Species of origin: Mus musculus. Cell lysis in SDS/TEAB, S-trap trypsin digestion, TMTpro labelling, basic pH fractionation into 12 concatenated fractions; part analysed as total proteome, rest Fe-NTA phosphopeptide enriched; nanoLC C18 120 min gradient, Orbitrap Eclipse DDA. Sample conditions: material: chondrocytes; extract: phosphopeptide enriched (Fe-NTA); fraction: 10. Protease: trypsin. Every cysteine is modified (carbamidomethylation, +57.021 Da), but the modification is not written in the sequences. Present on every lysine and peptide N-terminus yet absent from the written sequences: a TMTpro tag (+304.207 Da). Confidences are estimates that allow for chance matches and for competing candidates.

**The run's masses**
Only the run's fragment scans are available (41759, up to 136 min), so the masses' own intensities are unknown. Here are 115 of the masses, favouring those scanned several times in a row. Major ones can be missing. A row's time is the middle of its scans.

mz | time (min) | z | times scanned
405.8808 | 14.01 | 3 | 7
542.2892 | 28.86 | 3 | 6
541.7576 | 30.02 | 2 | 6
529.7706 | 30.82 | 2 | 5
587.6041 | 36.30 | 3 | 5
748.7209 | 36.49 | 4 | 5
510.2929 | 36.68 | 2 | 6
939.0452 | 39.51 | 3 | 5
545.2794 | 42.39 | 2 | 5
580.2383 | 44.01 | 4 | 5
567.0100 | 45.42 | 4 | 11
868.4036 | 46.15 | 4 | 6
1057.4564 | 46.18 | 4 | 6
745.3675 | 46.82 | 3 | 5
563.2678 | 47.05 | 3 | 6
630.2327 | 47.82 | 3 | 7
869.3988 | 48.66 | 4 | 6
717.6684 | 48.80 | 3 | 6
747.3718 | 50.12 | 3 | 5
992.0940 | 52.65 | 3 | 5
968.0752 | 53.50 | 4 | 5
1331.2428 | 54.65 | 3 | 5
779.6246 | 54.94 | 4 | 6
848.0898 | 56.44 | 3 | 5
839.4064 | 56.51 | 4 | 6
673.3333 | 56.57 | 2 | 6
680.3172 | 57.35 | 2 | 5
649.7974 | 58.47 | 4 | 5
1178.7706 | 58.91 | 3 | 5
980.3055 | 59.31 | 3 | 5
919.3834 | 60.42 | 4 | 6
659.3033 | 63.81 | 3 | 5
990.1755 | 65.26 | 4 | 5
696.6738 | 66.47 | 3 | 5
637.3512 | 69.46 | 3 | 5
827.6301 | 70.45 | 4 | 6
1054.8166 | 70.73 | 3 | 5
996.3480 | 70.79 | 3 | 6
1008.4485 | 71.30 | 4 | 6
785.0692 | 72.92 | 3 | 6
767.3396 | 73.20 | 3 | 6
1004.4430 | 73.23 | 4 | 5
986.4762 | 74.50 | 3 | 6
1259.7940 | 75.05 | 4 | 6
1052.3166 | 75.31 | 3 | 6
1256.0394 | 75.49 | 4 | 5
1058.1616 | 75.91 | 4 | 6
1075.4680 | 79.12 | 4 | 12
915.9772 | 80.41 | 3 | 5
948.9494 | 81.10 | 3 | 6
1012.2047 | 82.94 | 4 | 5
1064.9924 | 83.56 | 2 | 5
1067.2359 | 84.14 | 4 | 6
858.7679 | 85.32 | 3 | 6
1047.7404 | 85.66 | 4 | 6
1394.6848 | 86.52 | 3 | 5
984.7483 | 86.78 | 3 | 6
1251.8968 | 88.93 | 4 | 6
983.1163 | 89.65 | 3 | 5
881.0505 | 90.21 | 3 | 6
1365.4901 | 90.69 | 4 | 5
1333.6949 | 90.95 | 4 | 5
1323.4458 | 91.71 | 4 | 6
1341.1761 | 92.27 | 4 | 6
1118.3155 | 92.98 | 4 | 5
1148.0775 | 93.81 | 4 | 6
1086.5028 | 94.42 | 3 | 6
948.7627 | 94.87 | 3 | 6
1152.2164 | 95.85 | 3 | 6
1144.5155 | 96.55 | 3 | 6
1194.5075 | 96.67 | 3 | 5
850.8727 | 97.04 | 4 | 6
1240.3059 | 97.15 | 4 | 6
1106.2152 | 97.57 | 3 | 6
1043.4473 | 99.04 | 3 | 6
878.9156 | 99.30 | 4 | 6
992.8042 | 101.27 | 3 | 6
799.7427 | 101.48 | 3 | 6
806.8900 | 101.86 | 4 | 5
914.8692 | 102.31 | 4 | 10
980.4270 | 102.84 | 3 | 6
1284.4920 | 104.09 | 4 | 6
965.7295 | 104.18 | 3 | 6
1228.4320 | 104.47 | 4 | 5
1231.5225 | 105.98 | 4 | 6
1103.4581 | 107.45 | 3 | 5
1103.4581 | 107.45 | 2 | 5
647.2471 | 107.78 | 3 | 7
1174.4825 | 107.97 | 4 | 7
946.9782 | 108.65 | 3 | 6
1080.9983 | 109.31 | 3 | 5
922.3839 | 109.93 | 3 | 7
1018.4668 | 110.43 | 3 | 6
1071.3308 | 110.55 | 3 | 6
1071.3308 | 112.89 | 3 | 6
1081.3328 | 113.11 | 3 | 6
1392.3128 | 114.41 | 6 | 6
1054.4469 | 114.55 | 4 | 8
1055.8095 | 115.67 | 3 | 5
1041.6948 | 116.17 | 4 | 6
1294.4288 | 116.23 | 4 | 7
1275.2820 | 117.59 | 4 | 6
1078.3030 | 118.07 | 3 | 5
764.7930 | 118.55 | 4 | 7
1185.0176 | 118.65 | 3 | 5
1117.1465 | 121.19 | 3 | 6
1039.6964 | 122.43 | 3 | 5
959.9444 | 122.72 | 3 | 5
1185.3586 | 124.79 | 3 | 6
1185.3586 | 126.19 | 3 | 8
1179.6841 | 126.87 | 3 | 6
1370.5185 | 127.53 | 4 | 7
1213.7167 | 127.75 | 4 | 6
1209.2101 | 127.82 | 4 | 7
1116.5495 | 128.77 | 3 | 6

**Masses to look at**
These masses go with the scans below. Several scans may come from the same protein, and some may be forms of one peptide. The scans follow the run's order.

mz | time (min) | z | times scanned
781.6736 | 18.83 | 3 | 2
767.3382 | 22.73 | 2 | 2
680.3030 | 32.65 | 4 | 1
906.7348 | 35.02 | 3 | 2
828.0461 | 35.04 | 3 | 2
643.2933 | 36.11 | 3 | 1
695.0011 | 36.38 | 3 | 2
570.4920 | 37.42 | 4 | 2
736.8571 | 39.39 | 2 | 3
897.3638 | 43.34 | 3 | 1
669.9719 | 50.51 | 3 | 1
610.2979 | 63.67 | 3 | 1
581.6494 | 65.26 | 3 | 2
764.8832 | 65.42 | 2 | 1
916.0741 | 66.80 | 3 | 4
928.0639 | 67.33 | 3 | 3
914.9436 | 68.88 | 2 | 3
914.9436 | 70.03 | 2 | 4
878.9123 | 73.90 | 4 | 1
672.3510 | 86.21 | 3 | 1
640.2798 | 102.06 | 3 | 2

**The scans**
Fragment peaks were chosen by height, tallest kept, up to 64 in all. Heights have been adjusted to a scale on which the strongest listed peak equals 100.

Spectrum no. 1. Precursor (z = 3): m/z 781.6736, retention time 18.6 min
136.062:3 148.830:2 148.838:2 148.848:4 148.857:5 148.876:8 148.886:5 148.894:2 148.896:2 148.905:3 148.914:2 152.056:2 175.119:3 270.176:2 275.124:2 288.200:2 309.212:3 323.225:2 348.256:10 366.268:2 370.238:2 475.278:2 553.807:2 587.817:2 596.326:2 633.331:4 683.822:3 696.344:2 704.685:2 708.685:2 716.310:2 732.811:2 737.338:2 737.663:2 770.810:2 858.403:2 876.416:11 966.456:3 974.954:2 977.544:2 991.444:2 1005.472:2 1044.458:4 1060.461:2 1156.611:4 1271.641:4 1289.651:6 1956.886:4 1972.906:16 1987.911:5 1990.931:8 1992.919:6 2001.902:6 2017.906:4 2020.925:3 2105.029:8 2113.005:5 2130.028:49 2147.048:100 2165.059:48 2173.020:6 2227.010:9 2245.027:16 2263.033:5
Candidates, best first:
#1 RRSGS[Phospho]EQS[Phospho]DNESVQSGR (confidence 0.55)
#2 RRS[Phospho]GSEQS[Phospho]DNESVQSGR (confidence 0.25)
#3 something unlisted (confidence 0.20)
The peaks do not settle the modification site.
From: RNA polymerase-associated protein CTR9 homolog (Ctr9, Q62018), if the peptide is right
Peak labels (first sequence):
876.416 → y8
633.331 → y6
309.212 → b2^2
175.119 → y1
1060.461 → y10-H3PO4
991.444 → y9
858.403 → y8-H2O

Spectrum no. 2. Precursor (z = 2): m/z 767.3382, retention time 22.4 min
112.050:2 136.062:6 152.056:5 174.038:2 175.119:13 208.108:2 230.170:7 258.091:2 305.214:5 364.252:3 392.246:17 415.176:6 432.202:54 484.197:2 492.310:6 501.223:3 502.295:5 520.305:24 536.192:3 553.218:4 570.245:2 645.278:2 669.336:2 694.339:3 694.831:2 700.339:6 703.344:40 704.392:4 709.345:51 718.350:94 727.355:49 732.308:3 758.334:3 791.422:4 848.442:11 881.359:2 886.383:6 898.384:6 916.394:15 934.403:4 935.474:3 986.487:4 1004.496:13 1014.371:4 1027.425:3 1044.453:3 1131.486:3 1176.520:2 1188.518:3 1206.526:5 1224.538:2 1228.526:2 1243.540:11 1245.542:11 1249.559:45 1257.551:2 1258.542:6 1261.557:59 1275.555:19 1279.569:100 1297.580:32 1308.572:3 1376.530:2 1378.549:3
Candidates, best first:
#1 SQPSSGSS[Phospho]PCR (confidence 0.99)
From: Actin filament-associated protein 1 (Afap1, Q80YS6)
Peak labels:
718.350 → p-H3PO4^2
432.202 → y3
520.305 → b2
392.246 → b1
916.394 → y9-H3PO4
175.119 → y1
1004.496 → b8-H3PO4
848.442 → b6
415.176 → y3-NH3
492.310 → a2
502.295 → b2-H2O
305.214 → intact tag
704.392 → b4
791.422 → b5
1014.371 → y9
758.334 → p-H2O^2
732.308 → y7-H3PO4
935.474 → b7
364.252 → a1
501.223 → y4-H3PO4
1044.453 → y10-H3PO4
258.091 → PC internal
645.278 → y6-H3PO4

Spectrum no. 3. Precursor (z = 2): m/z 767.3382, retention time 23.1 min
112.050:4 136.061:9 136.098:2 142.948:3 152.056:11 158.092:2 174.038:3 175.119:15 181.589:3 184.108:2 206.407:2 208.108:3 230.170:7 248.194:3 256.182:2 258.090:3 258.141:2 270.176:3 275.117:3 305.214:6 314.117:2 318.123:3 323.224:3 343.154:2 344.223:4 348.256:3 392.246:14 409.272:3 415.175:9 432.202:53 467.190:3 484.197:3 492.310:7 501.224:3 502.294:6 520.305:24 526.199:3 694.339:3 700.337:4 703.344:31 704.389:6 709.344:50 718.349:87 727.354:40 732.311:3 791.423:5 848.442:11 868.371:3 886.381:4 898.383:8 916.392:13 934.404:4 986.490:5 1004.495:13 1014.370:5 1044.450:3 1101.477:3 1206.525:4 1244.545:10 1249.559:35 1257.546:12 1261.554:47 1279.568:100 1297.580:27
Same precursor as scan 2. Recurring here: scan 2's b1, b2, b4, b5, b6, y1, y3 and y9.
Candidates, best first:
#1 SQPSSGSS[Phospho]PCR (confidence 0.95)
From: Actin filament-associated protein 1 (Afap1, Q80YS6)
Peak labels:
718.349 → p-H3PO4^2
432.202 → y3
520.305 → b2
175.119 → y1
392.246 → b1
1004.495 → b8-H3PO4
916.392 → y9-H3PO4
848.442 → b6
415.175 → y3-NH3
492.310 → a2
305.214 → intact tag
704.389 → b4
502.294 → b2-H2O
791.423 → b5
1014.370 → y9
732.311 → y7-H3PO4
1044.450 → y10-H3PO4
318.123 → y2-NH3
501.224 → y4-H3PO4
158.092 → y1-NH3

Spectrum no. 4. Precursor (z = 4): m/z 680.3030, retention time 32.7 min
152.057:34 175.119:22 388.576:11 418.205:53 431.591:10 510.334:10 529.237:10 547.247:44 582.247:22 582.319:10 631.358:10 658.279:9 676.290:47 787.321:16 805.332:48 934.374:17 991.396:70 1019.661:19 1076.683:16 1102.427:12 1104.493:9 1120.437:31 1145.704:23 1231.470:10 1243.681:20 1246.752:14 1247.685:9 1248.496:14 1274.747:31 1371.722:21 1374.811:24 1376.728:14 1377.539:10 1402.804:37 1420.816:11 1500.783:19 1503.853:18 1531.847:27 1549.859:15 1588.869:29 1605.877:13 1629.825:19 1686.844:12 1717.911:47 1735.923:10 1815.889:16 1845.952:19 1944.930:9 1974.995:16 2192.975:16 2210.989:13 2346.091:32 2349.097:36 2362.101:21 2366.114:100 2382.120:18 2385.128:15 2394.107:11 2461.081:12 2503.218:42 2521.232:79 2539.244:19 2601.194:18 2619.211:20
Candidates, best first:
#1 RKGS[Phospho]GS[Phospho]EQEGEEEEGGER (confidence 0.99)
From: RNA polymerase-associated protein CTR9 homolog (Ctr9, Q62018)
Peak labels:
991.396 → y9
418.205 → y4
805.332 → y7
676.290 → y6
547.247 → y5
1120.437 → y10
175.119 → y1
1243.681 → b6-H3PO4
1500.783 → b8-H3PO4
1019.661 → b4-H3PO4
1629.825 → b9-H3PO4
934.374 → y8
1815.889 → b11-H3PO4
787.321 → y7-H2O
1076.683 → b5-H3PO4
1248.496 → y11
1102.427 → y10-H2O
1686.844 → b10-H3PO4
1377.539 → y12
510.334 → b4-H3PO4^2
1231.470 → y11-NH3
529.237 → y5-H2O
1944.930 → b12-H3PO4
658.279 → y6-H2O

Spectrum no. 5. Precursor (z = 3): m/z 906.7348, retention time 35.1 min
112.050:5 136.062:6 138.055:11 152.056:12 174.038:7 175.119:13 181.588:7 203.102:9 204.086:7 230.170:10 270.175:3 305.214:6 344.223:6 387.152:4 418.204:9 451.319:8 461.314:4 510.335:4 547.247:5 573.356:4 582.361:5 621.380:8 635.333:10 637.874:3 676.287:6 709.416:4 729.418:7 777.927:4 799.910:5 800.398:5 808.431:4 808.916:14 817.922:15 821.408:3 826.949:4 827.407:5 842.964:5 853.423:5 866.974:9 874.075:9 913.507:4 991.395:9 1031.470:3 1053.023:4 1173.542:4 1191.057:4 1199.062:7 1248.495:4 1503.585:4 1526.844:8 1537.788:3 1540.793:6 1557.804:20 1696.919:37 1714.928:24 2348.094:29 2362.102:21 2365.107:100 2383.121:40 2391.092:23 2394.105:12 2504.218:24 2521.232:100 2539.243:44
The same neutral mass as scan 4, at another charge, but 2 min later. The peaks in common include that scan's y1, y4, y5, y6, y9 and y11.
Candidates, best first:
#1 RKGS[Phospho]GS[Phospho]EQEGEEEEGGER (confidence 0.90)
From: RNA polymerase-associated protein CTR9 homolog (Ctr9, Q62018)
Peak labels:
175.119 → y1
874.075 → p-H3PO4^3
991.395 → y9
418.204 → y4
676.287 → y6
305.214 → intact tag
547.247 → y5
1503.585 → y14-H3PO4
510.335 → b4-H3PO4^2
1248.495 → y11
461.314 → b1

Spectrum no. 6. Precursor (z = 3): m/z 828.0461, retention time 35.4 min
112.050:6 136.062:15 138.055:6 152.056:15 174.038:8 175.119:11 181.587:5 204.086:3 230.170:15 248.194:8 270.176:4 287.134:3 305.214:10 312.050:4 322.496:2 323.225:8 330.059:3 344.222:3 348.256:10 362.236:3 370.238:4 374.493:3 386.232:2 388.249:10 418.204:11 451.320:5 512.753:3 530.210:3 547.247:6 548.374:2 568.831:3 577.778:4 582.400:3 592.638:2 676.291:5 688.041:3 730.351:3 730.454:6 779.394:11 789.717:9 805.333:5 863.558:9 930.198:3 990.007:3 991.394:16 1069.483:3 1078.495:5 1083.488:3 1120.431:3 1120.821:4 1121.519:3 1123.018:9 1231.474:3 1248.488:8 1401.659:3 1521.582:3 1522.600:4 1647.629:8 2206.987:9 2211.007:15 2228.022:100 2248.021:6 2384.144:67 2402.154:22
Relative to scan 5, this peptide measures about 236.07 Da lighter. The peaks in common include scan 5's y1, y4, y5, y6, y9 and y11.
Candidates, best first:
#1 KGS[Phospho]GSEQEGEEEEGGER (confidence 0.85)
#2 KGSGS[Phospho]EQEGEEEEGGER (confidence 0.15)
The peaks do not settle the modification site.
From: RNA polymerase-associated protein CTR9 homolog (Ctr9, Q62018)
Peak labels (first sequence):
991.394 → y9
418.204 → y4
175.119 → y1
305.214 → intact tag
863.558 → b3-H3PO4
1248.488 → y11
1647.629 → y16-H3PO4
547.247 → y5
676.291 → y6
805.333 → y7
1120.431 → y10
568.831 → b6-H3PO4^2
1231.474 → y11-NH3
1521.582 → y14
287.134 → y2-NH3

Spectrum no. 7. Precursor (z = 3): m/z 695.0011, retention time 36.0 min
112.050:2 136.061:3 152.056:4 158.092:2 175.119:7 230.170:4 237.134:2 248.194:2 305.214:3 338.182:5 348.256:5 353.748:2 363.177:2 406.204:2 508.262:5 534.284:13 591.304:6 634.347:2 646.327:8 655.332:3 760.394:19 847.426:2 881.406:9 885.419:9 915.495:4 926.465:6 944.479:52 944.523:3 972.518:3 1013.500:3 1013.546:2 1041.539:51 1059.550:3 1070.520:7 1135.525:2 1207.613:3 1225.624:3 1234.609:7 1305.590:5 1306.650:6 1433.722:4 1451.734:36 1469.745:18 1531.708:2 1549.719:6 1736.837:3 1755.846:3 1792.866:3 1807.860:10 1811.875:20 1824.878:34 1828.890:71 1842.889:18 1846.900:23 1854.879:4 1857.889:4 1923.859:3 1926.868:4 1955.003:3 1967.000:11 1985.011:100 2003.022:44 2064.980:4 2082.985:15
Candidates, best first:
#1 GGDGAPRGS[Phospho]PSPASVSSGR (confidence 0.99)
From: Serine/threonine-protein kinase A-Raf (Araf, P04627)
Peak labels:
944.479 → y10
1041.539 → b9-H3PO4
1451.734 → y16-H3PO4
760.394 → y8
2082.985 → p
534.284 → b3
1070.520 → y12-H3PO4
175.119 → y1
926.465 → y10-H2O
591.304 → b4
1549.719 → y16
1305.590 → b11-H2O
915.495 → b7
972.518 → b8
305.214 → intact tag
1013.500 → y11-H3PO4
1225.624 → b11-H3PO4
944.523 → a8
158.092 → y1-NH3
406.204 → y4
1531.708 → y16-H2O
847.426 → y9

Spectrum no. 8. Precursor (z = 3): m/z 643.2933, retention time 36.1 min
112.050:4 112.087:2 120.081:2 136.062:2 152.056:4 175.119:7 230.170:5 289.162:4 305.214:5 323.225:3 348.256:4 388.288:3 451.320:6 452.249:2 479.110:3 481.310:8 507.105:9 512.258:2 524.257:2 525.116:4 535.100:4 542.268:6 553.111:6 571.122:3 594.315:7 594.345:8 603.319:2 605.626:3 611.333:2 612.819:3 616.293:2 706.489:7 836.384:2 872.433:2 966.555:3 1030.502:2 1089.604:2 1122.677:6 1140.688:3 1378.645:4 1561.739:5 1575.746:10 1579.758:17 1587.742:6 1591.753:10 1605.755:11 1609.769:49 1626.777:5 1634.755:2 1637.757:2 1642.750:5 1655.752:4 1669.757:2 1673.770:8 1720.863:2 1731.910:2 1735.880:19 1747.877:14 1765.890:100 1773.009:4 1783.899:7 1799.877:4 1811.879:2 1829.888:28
Candidates, best first:
#1 M[Oxidation]FGGSGTSSRPS[Phospho]SNR (confidence 0.35)
#2 M[Oxidation]FGGSGTSSRPSS[Phospho]NR (confidence 0.35)
#3 M[Oxidation]FGGSGTSS[Phospho]RPSSNR (confidence 0.05)
#4 something unlisted (confidence 0.25)
The peaks do not settle the modification site.
From: Vimentin (Vim, P20152), if the peptide is right
Peak labels (first sequence):
175.119 → y1
542.268 → y5-H3PO4
305.214 → intact tag
1378.645 → y14-H3PO4
1655.752 → b14-H3PO4
289.162 → y2
872.433 → y8-H3PO4
452.249 → b1
616.293 → y13-H3PO4^2
112.087 → imm R-NH3
120.081 → imm F
1030.502 → y10-H3PO4

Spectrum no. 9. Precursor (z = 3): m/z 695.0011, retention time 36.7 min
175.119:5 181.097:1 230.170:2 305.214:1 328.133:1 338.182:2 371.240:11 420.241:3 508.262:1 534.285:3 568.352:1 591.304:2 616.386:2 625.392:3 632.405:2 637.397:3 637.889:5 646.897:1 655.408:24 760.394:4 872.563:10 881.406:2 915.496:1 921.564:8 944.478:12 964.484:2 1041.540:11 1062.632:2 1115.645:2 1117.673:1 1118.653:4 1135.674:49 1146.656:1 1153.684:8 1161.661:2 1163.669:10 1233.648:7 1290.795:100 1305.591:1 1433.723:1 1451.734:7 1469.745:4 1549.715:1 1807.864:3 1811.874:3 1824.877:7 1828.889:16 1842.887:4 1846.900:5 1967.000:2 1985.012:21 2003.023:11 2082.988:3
Same precursor as scan 7. Shared peaks include scan 7's b3, b4, b7, y1, y8, y10 and y16.
Candidates, best first:
#1 GGDGAPRGS[Phospho]PSPASVSSGR (confidence 0.90)
From: Serine/threonine-protein kinase A-Raf (Araf, P04627)
Peak labels:
944.478 → y10
1041.540 → b9-H3PO4
1451.734 → y16-H3PO4
175.119 → y1
760.394 → y8
2082.988 → p
534.285 → b3
591.304 → b4
1549.715 → y16
305.214 → intact tag
1305.591 → b11-H2O
915.496 → b7

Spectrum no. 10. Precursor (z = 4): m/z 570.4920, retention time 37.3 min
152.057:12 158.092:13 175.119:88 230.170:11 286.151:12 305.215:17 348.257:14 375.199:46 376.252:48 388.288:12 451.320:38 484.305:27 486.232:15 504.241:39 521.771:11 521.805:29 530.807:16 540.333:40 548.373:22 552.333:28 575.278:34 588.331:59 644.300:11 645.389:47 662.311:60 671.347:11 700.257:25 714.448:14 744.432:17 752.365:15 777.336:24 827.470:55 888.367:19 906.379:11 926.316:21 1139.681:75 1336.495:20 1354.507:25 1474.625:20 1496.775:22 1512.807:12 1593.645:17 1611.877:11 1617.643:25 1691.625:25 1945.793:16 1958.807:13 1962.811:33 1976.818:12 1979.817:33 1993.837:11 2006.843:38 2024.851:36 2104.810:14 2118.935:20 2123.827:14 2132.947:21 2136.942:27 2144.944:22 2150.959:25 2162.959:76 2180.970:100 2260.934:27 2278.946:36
Candidates, best first: unknown

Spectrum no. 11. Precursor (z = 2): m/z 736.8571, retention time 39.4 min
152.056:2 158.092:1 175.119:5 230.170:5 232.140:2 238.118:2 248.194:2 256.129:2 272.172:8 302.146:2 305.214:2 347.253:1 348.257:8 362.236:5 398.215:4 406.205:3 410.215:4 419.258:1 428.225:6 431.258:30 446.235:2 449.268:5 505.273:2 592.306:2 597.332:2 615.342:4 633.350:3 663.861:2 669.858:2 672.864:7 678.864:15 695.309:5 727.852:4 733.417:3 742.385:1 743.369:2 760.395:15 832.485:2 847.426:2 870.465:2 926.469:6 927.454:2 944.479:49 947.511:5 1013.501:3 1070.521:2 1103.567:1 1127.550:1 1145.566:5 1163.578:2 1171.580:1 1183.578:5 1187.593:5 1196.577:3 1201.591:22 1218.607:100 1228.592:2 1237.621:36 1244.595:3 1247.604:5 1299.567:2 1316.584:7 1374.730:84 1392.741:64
Relative to scan 7, this peptide measures about 610.28 Da lighter. Recurring here: scan 7's y1, y4, y8, y9 and y10. Shifted by that mass: scan 7's b8 to 362.236 (b1 here).
Candidates, best first:
#1 GS[Phospho]PSPASVSSGR (confidence 0.99)
From: Serine/threonine-protein kinase A-Raf (Araf, P04627)
Peak labels:
944.479 → y10
431.258 → b2-H3PO4
760.395 → y8
926.469 → y10-H2O
175.119 → y1
695.309 → b4-H2O
362.236 → b1
615.342 → b4-H3PO4
727.852 → p-H2O^2
406.205 → y4
1013.501 → y11-H3PO4
305.214 → intact tag
505.273 → y5
592.306 → y6
743.369 → y8-NH3
238.118 → SPA-H2O internal
232.140 → y2
847.426 → y9
927.454 → y10-NH3
870.465 → b7-H3PO4
302.146 → y3-NH3
256.129 → SPA internal
158.092 → y1-NH3
742.385 → y8-H2O

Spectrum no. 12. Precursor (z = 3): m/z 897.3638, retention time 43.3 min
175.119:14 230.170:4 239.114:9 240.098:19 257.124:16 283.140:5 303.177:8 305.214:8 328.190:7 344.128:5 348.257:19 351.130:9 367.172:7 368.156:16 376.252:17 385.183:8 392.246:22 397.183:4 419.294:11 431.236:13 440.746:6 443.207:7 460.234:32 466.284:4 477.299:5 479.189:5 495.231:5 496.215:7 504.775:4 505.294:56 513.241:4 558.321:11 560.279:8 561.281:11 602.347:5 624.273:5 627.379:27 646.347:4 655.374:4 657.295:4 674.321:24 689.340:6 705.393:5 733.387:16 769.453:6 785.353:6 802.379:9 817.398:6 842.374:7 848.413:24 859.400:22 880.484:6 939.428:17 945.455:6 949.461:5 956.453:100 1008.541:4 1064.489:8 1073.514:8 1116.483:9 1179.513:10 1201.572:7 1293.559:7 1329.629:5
Candidates, best first:
#1 AEPMDTDDNS[Phospho]NCPGQNEQQR (confidence 0.99)
From: Mediator of RNA polymerase II transcription subunit 7 (Med7, Q9CZB6)
Peak labels:
956.453 → y8
505.294 → b2
674.321 → y5
848.413 → b5
859.400 → y7
348.257 → a1
939.428 → y8-NH3
376.252 → b1
733.387 → b4
257.124 → QQ internal
175.119 → y1
431.236 → y3
1179.513 → b8
1116.483 → y9
802.379 → y6
560.279 → y4
1064.489 → b7
305.214 → intact tag
303.177 → y2
1293.559 → b9
842.374 → y7-NH3
785.353 → y6-NH3
344.128 → PMD internal
949.461 → b6
477.299 → a2
283.140 → PGQ internal
705.393 → a4
602.347 → b3
657.295 → y5-NH3
397.183 → PGQN internal

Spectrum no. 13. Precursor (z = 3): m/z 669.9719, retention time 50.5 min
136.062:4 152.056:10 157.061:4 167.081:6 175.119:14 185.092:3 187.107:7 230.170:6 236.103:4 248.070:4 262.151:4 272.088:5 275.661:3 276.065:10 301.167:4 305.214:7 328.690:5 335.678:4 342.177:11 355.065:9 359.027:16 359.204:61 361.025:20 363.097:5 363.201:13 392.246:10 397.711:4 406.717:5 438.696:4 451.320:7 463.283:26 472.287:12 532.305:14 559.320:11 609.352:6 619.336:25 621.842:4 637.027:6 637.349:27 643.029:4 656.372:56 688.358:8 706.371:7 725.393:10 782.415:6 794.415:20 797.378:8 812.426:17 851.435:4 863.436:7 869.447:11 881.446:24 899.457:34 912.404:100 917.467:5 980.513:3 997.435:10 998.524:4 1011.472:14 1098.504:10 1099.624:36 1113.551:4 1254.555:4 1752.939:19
Candidates, best first:
#1 SASSCDVSSS[Phospho]PSLPSR (confidence 0.99)
From: GATOR1 complex protein DEPDC5 (Depdc5, P61460)
Peak labels:
912.404 → b6
359.204 → y3
656.372 → y6
899.457 → y9-H3PO4
637.349 → b4
463.283 → b2
619.336 → b4-H2O
812.426 → y8-H3PO4
175.119 → y1
1011.472 → b7
532.305 → b3-H2O
363.201 → y7-H3PO4^2
472.287 → y4
342.177 → y3-NH3
559.320 → y5
1098.504 → b8
392.246 → b1
725.393 → y7-H3PO4
276.065 → CD internal
997.435 → y9
797.378 → b5
305.214 → intact tag
187.107 → VS internal
167.081 → PS-H2O internal
609.352 → a4
328.690 → y6^2
363.097 → SCD internal
406.717 → y8-H3PO4^2
998.524 → y10-H3PO4
1254.555 → b10-H3PO4
262.151 → y2
1113.551 → y11-H3PO4
248.070 → SC internal
185.092 → PS internal

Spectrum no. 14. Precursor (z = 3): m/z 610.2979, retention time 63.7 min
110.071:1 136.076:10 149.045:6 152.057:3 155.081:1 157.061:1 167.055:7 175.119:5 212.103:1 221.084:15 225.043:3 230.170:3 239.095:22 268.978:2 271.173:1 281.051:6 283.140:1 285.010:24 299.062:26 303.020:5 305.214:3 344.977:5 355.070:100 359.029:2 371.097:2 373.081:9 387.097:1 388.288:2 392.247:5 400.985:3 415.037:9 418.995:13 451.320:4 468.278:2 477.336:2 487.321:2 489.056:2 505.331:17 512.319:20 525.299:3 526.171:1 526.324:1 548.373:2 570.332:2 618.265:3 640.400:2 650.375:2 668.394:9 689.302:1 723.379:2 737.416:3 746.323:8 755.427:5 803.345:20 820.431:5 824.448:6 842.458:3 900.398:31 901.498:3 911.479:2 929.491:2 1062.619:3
Candidates, best first:
#1 SLYSSSPGGAY[Phospho]VTR (confidence 0.99)
From: Vimentin (Vim, P20152)
Peak labels:
900.398 → y8
803.345 → y7
505.331 → b2
136.076 → imm Y
668.394 → b3
746.323 → y6
824.448 → b5-H2O
175.119 → y1
392.247 → b1
755.427 → b4
305.214 → intact tag
737.416 → b4-H2O
618.265 → y4
901.498 → a6
842.458 → b5
911.479 → b6-H2O
640.400 → a3
929.491 → b6
477.336 → a2
487.321 → b2-H2O
689.302 → y5
212.103 → PGG internal
283.140 → PGGA internal
526.171 → PGGAY[Phospho] internal

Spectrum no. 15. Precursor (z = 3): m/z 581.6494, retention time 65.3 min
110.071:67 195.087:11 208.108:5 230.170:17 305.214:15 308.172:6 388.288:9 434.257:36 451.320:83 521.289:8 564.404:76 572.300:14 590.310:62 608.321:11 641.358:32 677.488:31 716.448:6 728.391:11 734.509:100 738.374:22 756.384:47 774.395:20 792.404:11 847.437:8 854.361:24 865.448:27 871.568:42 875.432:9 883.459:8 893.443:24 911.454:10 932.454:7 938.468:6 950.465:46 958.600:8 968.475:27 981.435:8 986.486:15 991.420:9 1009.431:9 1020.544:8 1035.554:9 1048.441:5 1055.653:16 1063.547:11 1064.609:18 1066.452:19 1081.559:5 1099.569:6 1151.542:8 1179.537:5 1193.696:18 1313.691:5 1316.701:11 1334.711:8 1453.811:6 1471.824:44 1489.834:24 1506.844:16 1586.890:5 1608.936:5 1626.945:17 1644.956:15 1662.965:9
Candidates, best first:
#1 ESS[Phospho]PSHGLLK (confidence 0.98)
From: Deubiquitinating protein VCPIP1 (Vcpip1, Q8CDG3)
Peak labels:
734.509 → y4
451.320 → y1
564.404 → y2
110.071 → imm H
590.310 → b3-H3PO4
871.568 → y5
434.257 → b1
677.488 → y3
968.475 → b7-H3PO4
854.361 → b5-H2O
774.395 → b5-H3PO4
1066.452 → b7
1055.653 → y7
305.214 → intact tag
195.087 → HG internal
911.454 → b6-H3PO4
1009.431 → b6
991.420 → b6-H2O
521.289 → b2
1151.542 → a8
981.435 → a6
958.600 → y6
308.172 → HGL internal
1081.559 → b8-H3PO4
1179.537 → b8
1048.441 → b7-H2O

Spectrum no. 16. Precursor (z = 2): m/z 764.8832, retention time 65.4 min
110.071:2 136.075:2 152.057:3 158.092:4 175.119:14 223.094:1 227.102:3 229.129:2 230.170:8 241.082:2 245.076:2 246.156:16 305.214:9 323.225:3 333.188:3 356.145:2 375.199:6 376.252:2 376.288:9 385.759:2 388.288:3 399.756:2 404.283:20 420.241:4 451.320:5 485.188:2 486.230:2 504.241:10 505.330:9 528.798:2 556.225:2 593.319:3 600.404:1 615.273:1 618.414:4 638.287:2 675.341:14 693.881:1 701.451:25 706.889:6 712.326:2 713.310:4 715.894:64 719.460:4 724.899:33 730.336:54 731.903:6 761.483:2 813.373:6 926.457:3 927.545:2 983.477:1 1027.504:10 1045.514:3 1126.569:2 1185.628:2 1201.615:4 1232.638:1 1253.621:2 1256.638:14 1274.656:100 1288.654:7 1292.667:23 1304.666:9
Candidates, best first:
#1 VTLT[Phospho]PEEEAR (confidence 0.99)
From: L-lactate dehydrogenase A chain (Ldha, P06151)
Peak labels:
715.894 → p-H3PO4^2
730.336 → y6
701.451 → b4-H3PO4
404.283 → b1
246.156 → y2
175.119 → y1
504.241 → y4
1027.504 → y9-H3PO4
305.214 → intact tag
505.330 → b2
376.288 → a1
813.373 → y7-H3PO4
375.199 → y3
713.310 → y6-NH3
618.414 → b3
158.092 → y1-NH3
926.457 → y8-H3PO4
227.102 → PE internal
486.230 → y4-H2O
485.188 → PEEE internal
356.145 → PEE internal
712.326 → y6-H2O
229.129 → y2-NH3
1185.628 → b8-H3PO4
556.225 → PEEEA internal
927.545 → b6-H3PO4
600.404 → b3-H2O
615.273 → y5-H2O

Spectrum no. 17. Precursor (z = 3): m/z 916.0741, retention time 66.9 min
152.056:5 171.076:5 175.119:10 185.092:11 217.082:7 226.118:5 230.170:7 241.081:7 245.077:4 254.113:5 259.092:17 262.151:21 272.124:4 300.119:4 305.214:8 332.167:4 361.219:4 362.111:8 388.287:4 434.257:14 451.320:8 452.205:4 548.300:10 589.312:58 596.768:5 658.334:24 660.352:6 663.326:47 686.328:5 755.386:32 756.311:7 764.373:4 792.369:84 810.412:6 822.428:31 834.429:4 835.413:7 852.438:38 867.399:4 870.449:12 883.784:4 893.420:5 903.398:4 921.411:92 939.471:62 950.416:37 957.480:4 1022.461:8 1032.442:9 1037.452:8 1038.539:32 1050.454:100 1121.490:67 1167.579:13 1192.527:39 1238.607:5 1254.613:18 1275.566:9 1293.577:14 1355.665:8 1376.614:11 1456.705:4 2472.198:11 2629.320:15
Candidates, best first:
#1 ENDEEEAATTSEVSPPS[Phospho]PMVSR (confidence 0.99)
From: M.musculus p12 GAG gene homologue (Q61590)
Peak labels:
1050.454 → b6
921.411 → b5
792.369 → b4
1121.490 → b7
939.471 → y9-H3PO4
589.312 → y5
663.326 → b3
1192.527 → b8
852.438 → y8-H3PO4
950.416 → y8
1038.539 → y10-H3PO4
755.386 → y7-H3PO4
658.334 → y6-H3PO4
262.151 → y2
1254.613 → y12-H3PO4
259.092 → EE internal
1293.577 → b9
434.257 → b1
1167.579 → y11-H3PO4
185.092 → SP internal
1376.614 → b10-H2O
175.119 → y1
548.300 → b2
1032.442 → b6-H2O
1275.566 → b9-H2O
1355.665 → y13-H3PO4
1037.452 → y9
305.214 → intact tag
362.111 → PPS[Phospho] internal
1022.461 → a6
756.311 → y6
241.081 → EE-H2O internal
217.082 → SE internal
893.420 → a5
254.113 → EAA-H2O internal
903.398 → b5-H2O
361.219 → y3
1456.705 → y14-H3PO4
272.124 → EAA internal
764.373 → y15-H3PO4^2
245.077 → DE internal

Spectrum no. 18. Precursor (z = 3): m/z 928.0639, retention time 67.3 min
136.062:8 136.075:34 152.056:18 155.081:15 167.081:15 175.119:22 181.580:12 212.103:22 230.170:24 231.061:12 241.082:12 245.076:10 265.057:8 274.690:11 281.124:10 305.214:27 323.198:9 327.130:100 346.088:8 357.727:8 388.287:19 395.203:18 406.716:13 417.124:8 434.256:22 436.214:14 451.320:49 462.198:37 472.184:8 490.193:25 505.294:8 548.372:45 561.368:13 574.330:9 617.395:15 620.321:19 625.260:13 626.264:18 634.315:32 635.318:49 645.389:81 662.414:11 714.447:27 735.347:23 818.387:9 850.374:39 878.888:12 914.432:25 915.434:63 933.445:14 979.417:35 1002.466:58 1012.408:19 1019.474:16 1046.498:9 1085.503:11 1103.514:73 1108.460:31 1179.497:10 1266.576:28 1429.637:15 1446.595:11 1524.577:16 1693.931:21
Candidates, best first:
#1 EADDDEEADDDVSEMPS[Phospho]PK (confidence 0.99)
From: DNA (cytosine-5)-methyltransferase 1 (Dnmt1, P13864)
Peak labels:
451.320 → y1
548.372 → y2
850.374 → b5
979.417 → b6
1108.460 → b7
305.214 → intact tag
714.447 → y4-H3PO4
735.347 → b4
434.256 → b1
620.321 → b3
1524.577 → b11
617.395 → y3-H3PO4
406.716 → y4^2
274.690 → y2^2
1179.497 → b8
346.088 → DDD internal
505.294 → b2
417.124 → ADDD internal
357.727 → y4-H3PO4^2

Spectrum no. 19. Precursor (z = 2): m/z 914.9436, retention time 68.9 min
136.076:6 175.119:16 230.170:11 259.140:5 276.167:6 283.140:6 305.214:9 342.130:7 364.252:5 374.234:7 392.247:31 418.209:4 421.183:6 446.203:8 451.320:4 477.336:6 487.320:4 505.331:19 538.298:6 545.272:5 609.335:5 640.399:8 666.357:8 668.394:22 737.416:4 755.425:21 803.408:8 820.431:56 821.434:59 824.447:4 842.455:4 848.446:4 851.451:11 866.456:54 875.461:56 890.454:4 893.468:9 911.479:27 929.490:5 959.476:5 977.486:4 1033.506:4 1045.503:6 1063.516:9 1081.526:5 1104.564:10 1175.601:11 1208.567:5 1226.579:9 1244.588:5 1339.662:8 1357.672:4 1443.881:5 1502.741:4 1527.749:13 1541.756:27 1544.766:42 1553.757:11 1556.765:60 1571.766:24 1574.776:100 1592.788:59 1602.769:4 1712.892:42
The same neutral mass as scan 14, in a different charge state, but 5 min later. A modification may sit on another residue here, which would move the fragments between the two sites. The peaks in common include scan 14's b1, b2, b3, b4, b5 and y1.
Candidates, best first:
#1 SLYSSS[Phospho]PGGAYVTR (confidence 0.98)
From: Vimentin (Vim, P20152)
Peak labels:
820.431 → y8
392.247 → b1
911.479 → b6-H3PO4
668.394 → b3
755.425 → b4
505.331 → b2
175.119 → y1
1226.579 → y12-H3PO4
305.214 → intact tag
1063.516 → y11-H3PO4
803.408 → y8-NH3
666.357 → y6
446.203 → PGGAY internal
1339.662 → y13-H3PO4
640.399 → a3
477.336 → a2
276.167 → y2
283.140 → PGGA internal
136.076 → imm Y
538.298 → y4
259.140 → y2-NH3
364.252 → a1
545.272 → PGGAYV internal
609.335 → y5
842.455 → b5
824.447 → b5-H2O
487.320 → b2-H2O
737.416 → b4-H2O

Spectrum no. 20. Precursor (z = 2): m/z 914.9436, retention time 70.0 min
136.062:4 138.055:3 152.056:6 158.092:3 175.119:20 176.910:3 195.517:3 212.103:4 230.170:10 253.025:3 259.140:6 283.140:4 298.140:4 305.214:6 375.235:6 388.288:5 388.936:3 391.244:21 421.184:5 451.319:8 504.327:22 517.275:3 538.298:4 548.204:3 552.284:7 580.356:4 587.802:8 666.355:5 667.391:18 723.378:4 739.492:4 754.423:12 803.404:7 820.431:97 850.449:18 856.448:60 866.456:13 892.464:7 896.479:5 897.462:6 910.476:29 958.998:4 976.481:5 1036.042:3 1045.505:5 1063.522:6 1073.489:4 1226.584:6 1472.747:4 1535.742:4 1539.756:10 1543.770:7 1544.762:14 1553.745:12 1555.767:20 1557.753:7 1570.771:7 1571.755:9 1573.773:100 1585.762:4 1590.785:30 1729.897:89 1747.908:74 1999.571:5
Same precursor as scan 19. Shared peaks include scan 19's y1, y4, y6 and y8.
Candidates, best first:
#1 SLYSSS[Phospho]PGGAYVTR (confidence 0.60)
#2 SLYSS[Phospho]SPGGAYVTR (confidence 0.25)
#3 SLYS[Phospho]SSPGGAYVTR (confidence 0.10)
The peaks do not settle the modification site.
From: Vimentin (Vim, P20152)
Peak labels (first sequence):
820.431 → y8
175.119 → y1
803.404 → y8-NH3
1226.584 → y12-H3PO4
259.140 → y2-NH3
1063.522 → y11-H3PO4
375.235 → y3
305.214 → intact tag
976.481 → y10-H3PO4
666.355 → y6
723.378 → y7
212.103 → PGG internal
538.298 → y4
283.140 → PGGA internal
158.092 → y1-NH3

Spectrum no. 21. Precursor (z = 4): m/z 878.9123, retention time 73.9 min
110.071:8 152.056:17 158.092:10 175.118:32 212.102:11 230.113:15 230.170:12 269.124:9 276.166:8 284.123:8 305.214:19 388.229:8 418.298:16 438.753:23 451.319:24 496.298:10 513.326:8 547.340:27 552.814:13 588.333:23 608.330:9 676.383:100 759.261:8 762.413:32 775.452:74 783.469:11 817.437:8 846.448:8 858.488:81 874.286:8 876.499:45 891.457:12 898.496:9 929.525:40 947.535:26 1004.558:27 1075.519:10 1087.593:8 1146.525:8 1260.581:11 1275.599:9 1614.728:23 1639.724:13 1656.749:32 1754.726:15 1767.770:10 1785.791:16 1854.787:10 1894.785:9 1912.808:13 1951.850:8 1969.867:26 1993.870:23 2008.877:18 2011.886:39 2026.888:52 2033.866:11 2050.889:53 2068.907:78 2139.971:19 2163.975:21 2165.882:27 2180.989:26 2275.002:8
Candidates, best first:
#1 LEEVTAGTQLGPEEPCEQEDDNRS[Phospho]LRR (confidence 0.99)
From: DNA (cytosine-5)-methyltransferase 1 (Dnmt1, P13864)
Peak labels:
676.383 → b3
858.488 → b5-H2O
2068.907 → y17-H3PO4
775.452 → b4
876.499 → b5
929.525 → b6-H2O
2011.886 → y16-H3PO4
1656.749 → y13-H3PO4
175.118 → y1
547.340 → b2
1004.558 → b7
947.535 → b6
305.214 → intact tag
418.298 → b1
1785.791 → y14-H3PO4
230.113 → TQ internal
1754.726 → y13
783.469 → y6-H3PO4
212.102 → TQ-H2O internal
158.092 → y1-NH3
898.496 → y7-H3PO4
1087.593 → b8-H2O
513.326 → y4-H3PO4
284.123 → GPE internal
759.261 → PCEQED internal

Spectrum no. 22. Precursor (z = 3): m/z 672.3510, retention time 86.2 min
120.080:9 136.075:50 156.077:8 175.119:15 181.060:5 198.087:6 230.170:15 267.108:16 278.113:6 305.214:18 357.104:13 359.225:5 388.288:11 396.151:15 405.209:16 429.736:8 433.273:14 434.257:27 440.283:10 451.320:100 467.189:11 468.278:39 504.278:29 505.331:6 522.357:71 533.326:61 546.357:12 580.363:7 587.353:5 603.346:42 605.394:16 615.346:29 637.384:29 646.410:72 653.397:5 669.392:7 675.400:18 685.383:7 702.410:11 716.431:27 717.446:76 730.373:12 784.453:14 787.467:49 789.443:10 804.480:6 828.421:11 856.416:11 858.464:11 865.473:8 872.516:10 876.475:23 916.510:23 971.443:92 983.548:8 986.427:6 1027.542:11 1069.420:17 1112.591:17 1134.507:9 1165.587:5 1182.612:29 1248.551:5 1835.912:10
Candidates, best first:
#1 EVLASS[Phospho]QEALVVTER (confidence 0.95)
From: Gremlin-2 (Grem2, O88273)
Peak labels:
717.446 → b4
646.410 → b3
533.326 → b2
787.467 → y7
603.346 → y5
504.278 → y4
716.431 → y6
434.257 → b1
916.510 → y8
305.214 → intact tag
405.209 → y3
175.119 → y1
1027.542 → y9-NH3
505.331 → a2
804.480 → b5

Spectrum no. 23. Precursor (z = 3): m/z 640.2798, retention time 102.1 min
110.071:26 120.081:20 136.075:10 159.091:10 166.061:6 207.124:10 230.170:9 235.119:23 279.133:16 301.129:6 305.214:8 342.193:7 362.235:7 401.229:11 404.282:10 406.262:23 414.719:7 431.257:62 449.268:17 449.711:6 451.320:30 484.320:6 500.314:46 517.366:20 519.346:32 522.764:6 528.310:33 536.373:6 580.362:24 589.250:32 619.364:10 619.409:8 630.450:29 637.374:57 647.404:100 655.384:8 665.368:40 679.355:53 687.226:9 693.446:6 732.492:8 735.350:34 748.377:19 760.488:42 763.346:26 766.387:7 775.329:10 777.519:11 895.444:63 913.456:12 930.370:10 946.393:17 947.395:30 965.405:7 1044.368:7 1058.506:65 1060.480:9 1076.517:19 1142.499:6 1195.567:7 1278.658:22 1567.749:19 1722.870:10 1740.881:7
Candidates, best first:
#1 GS[Phospho]PHYFS[Phospho]PFRPY (confidence 0.99)
From: Serine/arginine-rich splicing factor 9 (Srsf9, Q9D0B0)
Peak labels:
1058.506 → y8-H3PO4
895.444 → y7-H3PO4
431.257 → b2-H3PO4
679.355 → y5
665.368 → b4-H3PO4
735.350 → a4
528.310 → b3-H3PO4
110.071 → imm H
763.346 → b4
120.081 → imm F
748.377 → y6-H3PO4
279.133 → y2
401.229 → PFR internal
136.075 → imm Y
305.214 → intact tag
362.235 → b1
414.719 → b5-H3PO4^2
1195.567 → y9-H3PO4
1142.499 → b7-H3PO4

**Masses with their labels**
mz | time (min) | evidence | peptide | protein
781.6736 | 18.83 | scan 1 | RRSGS[Phospho]EQS[Phospho]DNESVQSGR (uncertain) | Ctr9, if the peptide is right
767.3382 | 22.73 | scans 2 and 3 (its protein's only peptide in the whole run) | SQPSSGSS[Phospho]PCR | Afap1 (rests on one peptide)
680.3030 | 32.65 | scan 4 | RKGS[Phospho]GS[Phospho]EQEGEEEEGGER | Ctr9
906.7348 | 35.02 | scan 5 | RKGS[Phospho]GS[Phospho]EQEGEEEEGGER | Ctr9
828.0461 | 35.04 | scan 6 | KGS[Phospho]GSEQEGEEEEGGER (site uncertain) | Ctr9
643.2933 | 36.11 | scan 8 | M[Oxidation]FGGSGTSSRPS[Phospho]SNR (only a guess) | Vim, if the peptide is right
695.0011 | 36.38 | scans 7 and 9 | GGDGAPRGS[Phospho]PSPASVSSGR | Araf
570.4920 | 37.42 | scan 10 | unassigned | -
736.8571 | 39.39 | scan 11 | GS[Phospho]PSPASVSSGR | Araf
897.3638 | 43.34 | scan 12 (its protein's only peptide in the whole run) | AEPMDTDDNS[Phospho]NCPGQNEQQR | Med7 (rests on one peptide)
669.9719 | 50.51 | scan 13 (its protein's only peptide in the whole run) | SASSCDVSSS[Phospho]PSLPSR | Depdc5 (rests on one peptide)
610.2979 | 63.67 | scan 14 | SLYSSSPGGAY[Phospho]VTR | Vim
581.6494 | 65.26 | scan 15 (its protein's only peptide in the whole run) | ESS[Phospho]PSHGLLK | Vcpip1 (rests on one peptide)
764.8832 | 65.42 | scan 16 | VTLT[Phospho]PEEEAR | Ldha
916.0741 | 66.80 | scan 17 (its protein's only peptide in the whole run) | ENDEEEAATTSEVSPPS[Phospho]PMVSR | M.musculus p12 GAG gene homologue (Q61590) (rests on one peptide)
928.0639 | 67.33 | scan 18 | EADDDEEADDDVSEMPS[Phospho]PK | Dnmt1
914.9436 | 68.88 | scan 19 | SLYSSS[Phospho]PGGAYVTR | Vim
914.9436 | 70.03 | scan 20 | SLYSSS[Phospho]PGGAYVTR (site uncertain) | Vim
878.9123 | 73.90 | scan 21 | LEEVTAGTQLGPEEPCEQEDDNRS[Phospho]LRR | Dnmt1
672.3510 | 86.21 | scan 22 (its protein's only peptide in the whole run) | EVLASS[Phospho]QEALVVTER | Grem2 (rests on one peptide)
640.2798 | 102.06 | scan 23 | GS[Phospho]PHYFS[Phospho]PFRPY | Srsf9

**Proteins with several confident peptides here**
- Scans 4, 5 and 6: 2 peptides of RNA polymerase-associated protein CTR9 homolog (Ctr9, Q62018). These scans cover residues 938-955 of its 1173 residues. Scan 1 may belong here too.
- Scans 7, 9 and 11: 2 peptides of Serine/threonine-protein kinase A-Raf (Araf, P04627). These scans cover residues 247-265 of its 604 residues.
- Scans 18 and 21: 2 peptides of DNA (cytosine-5)-methyltransferase 1 (Dnmt1, P13864). These scans cover residues 217-243 and 701-719 of its 1620 residues.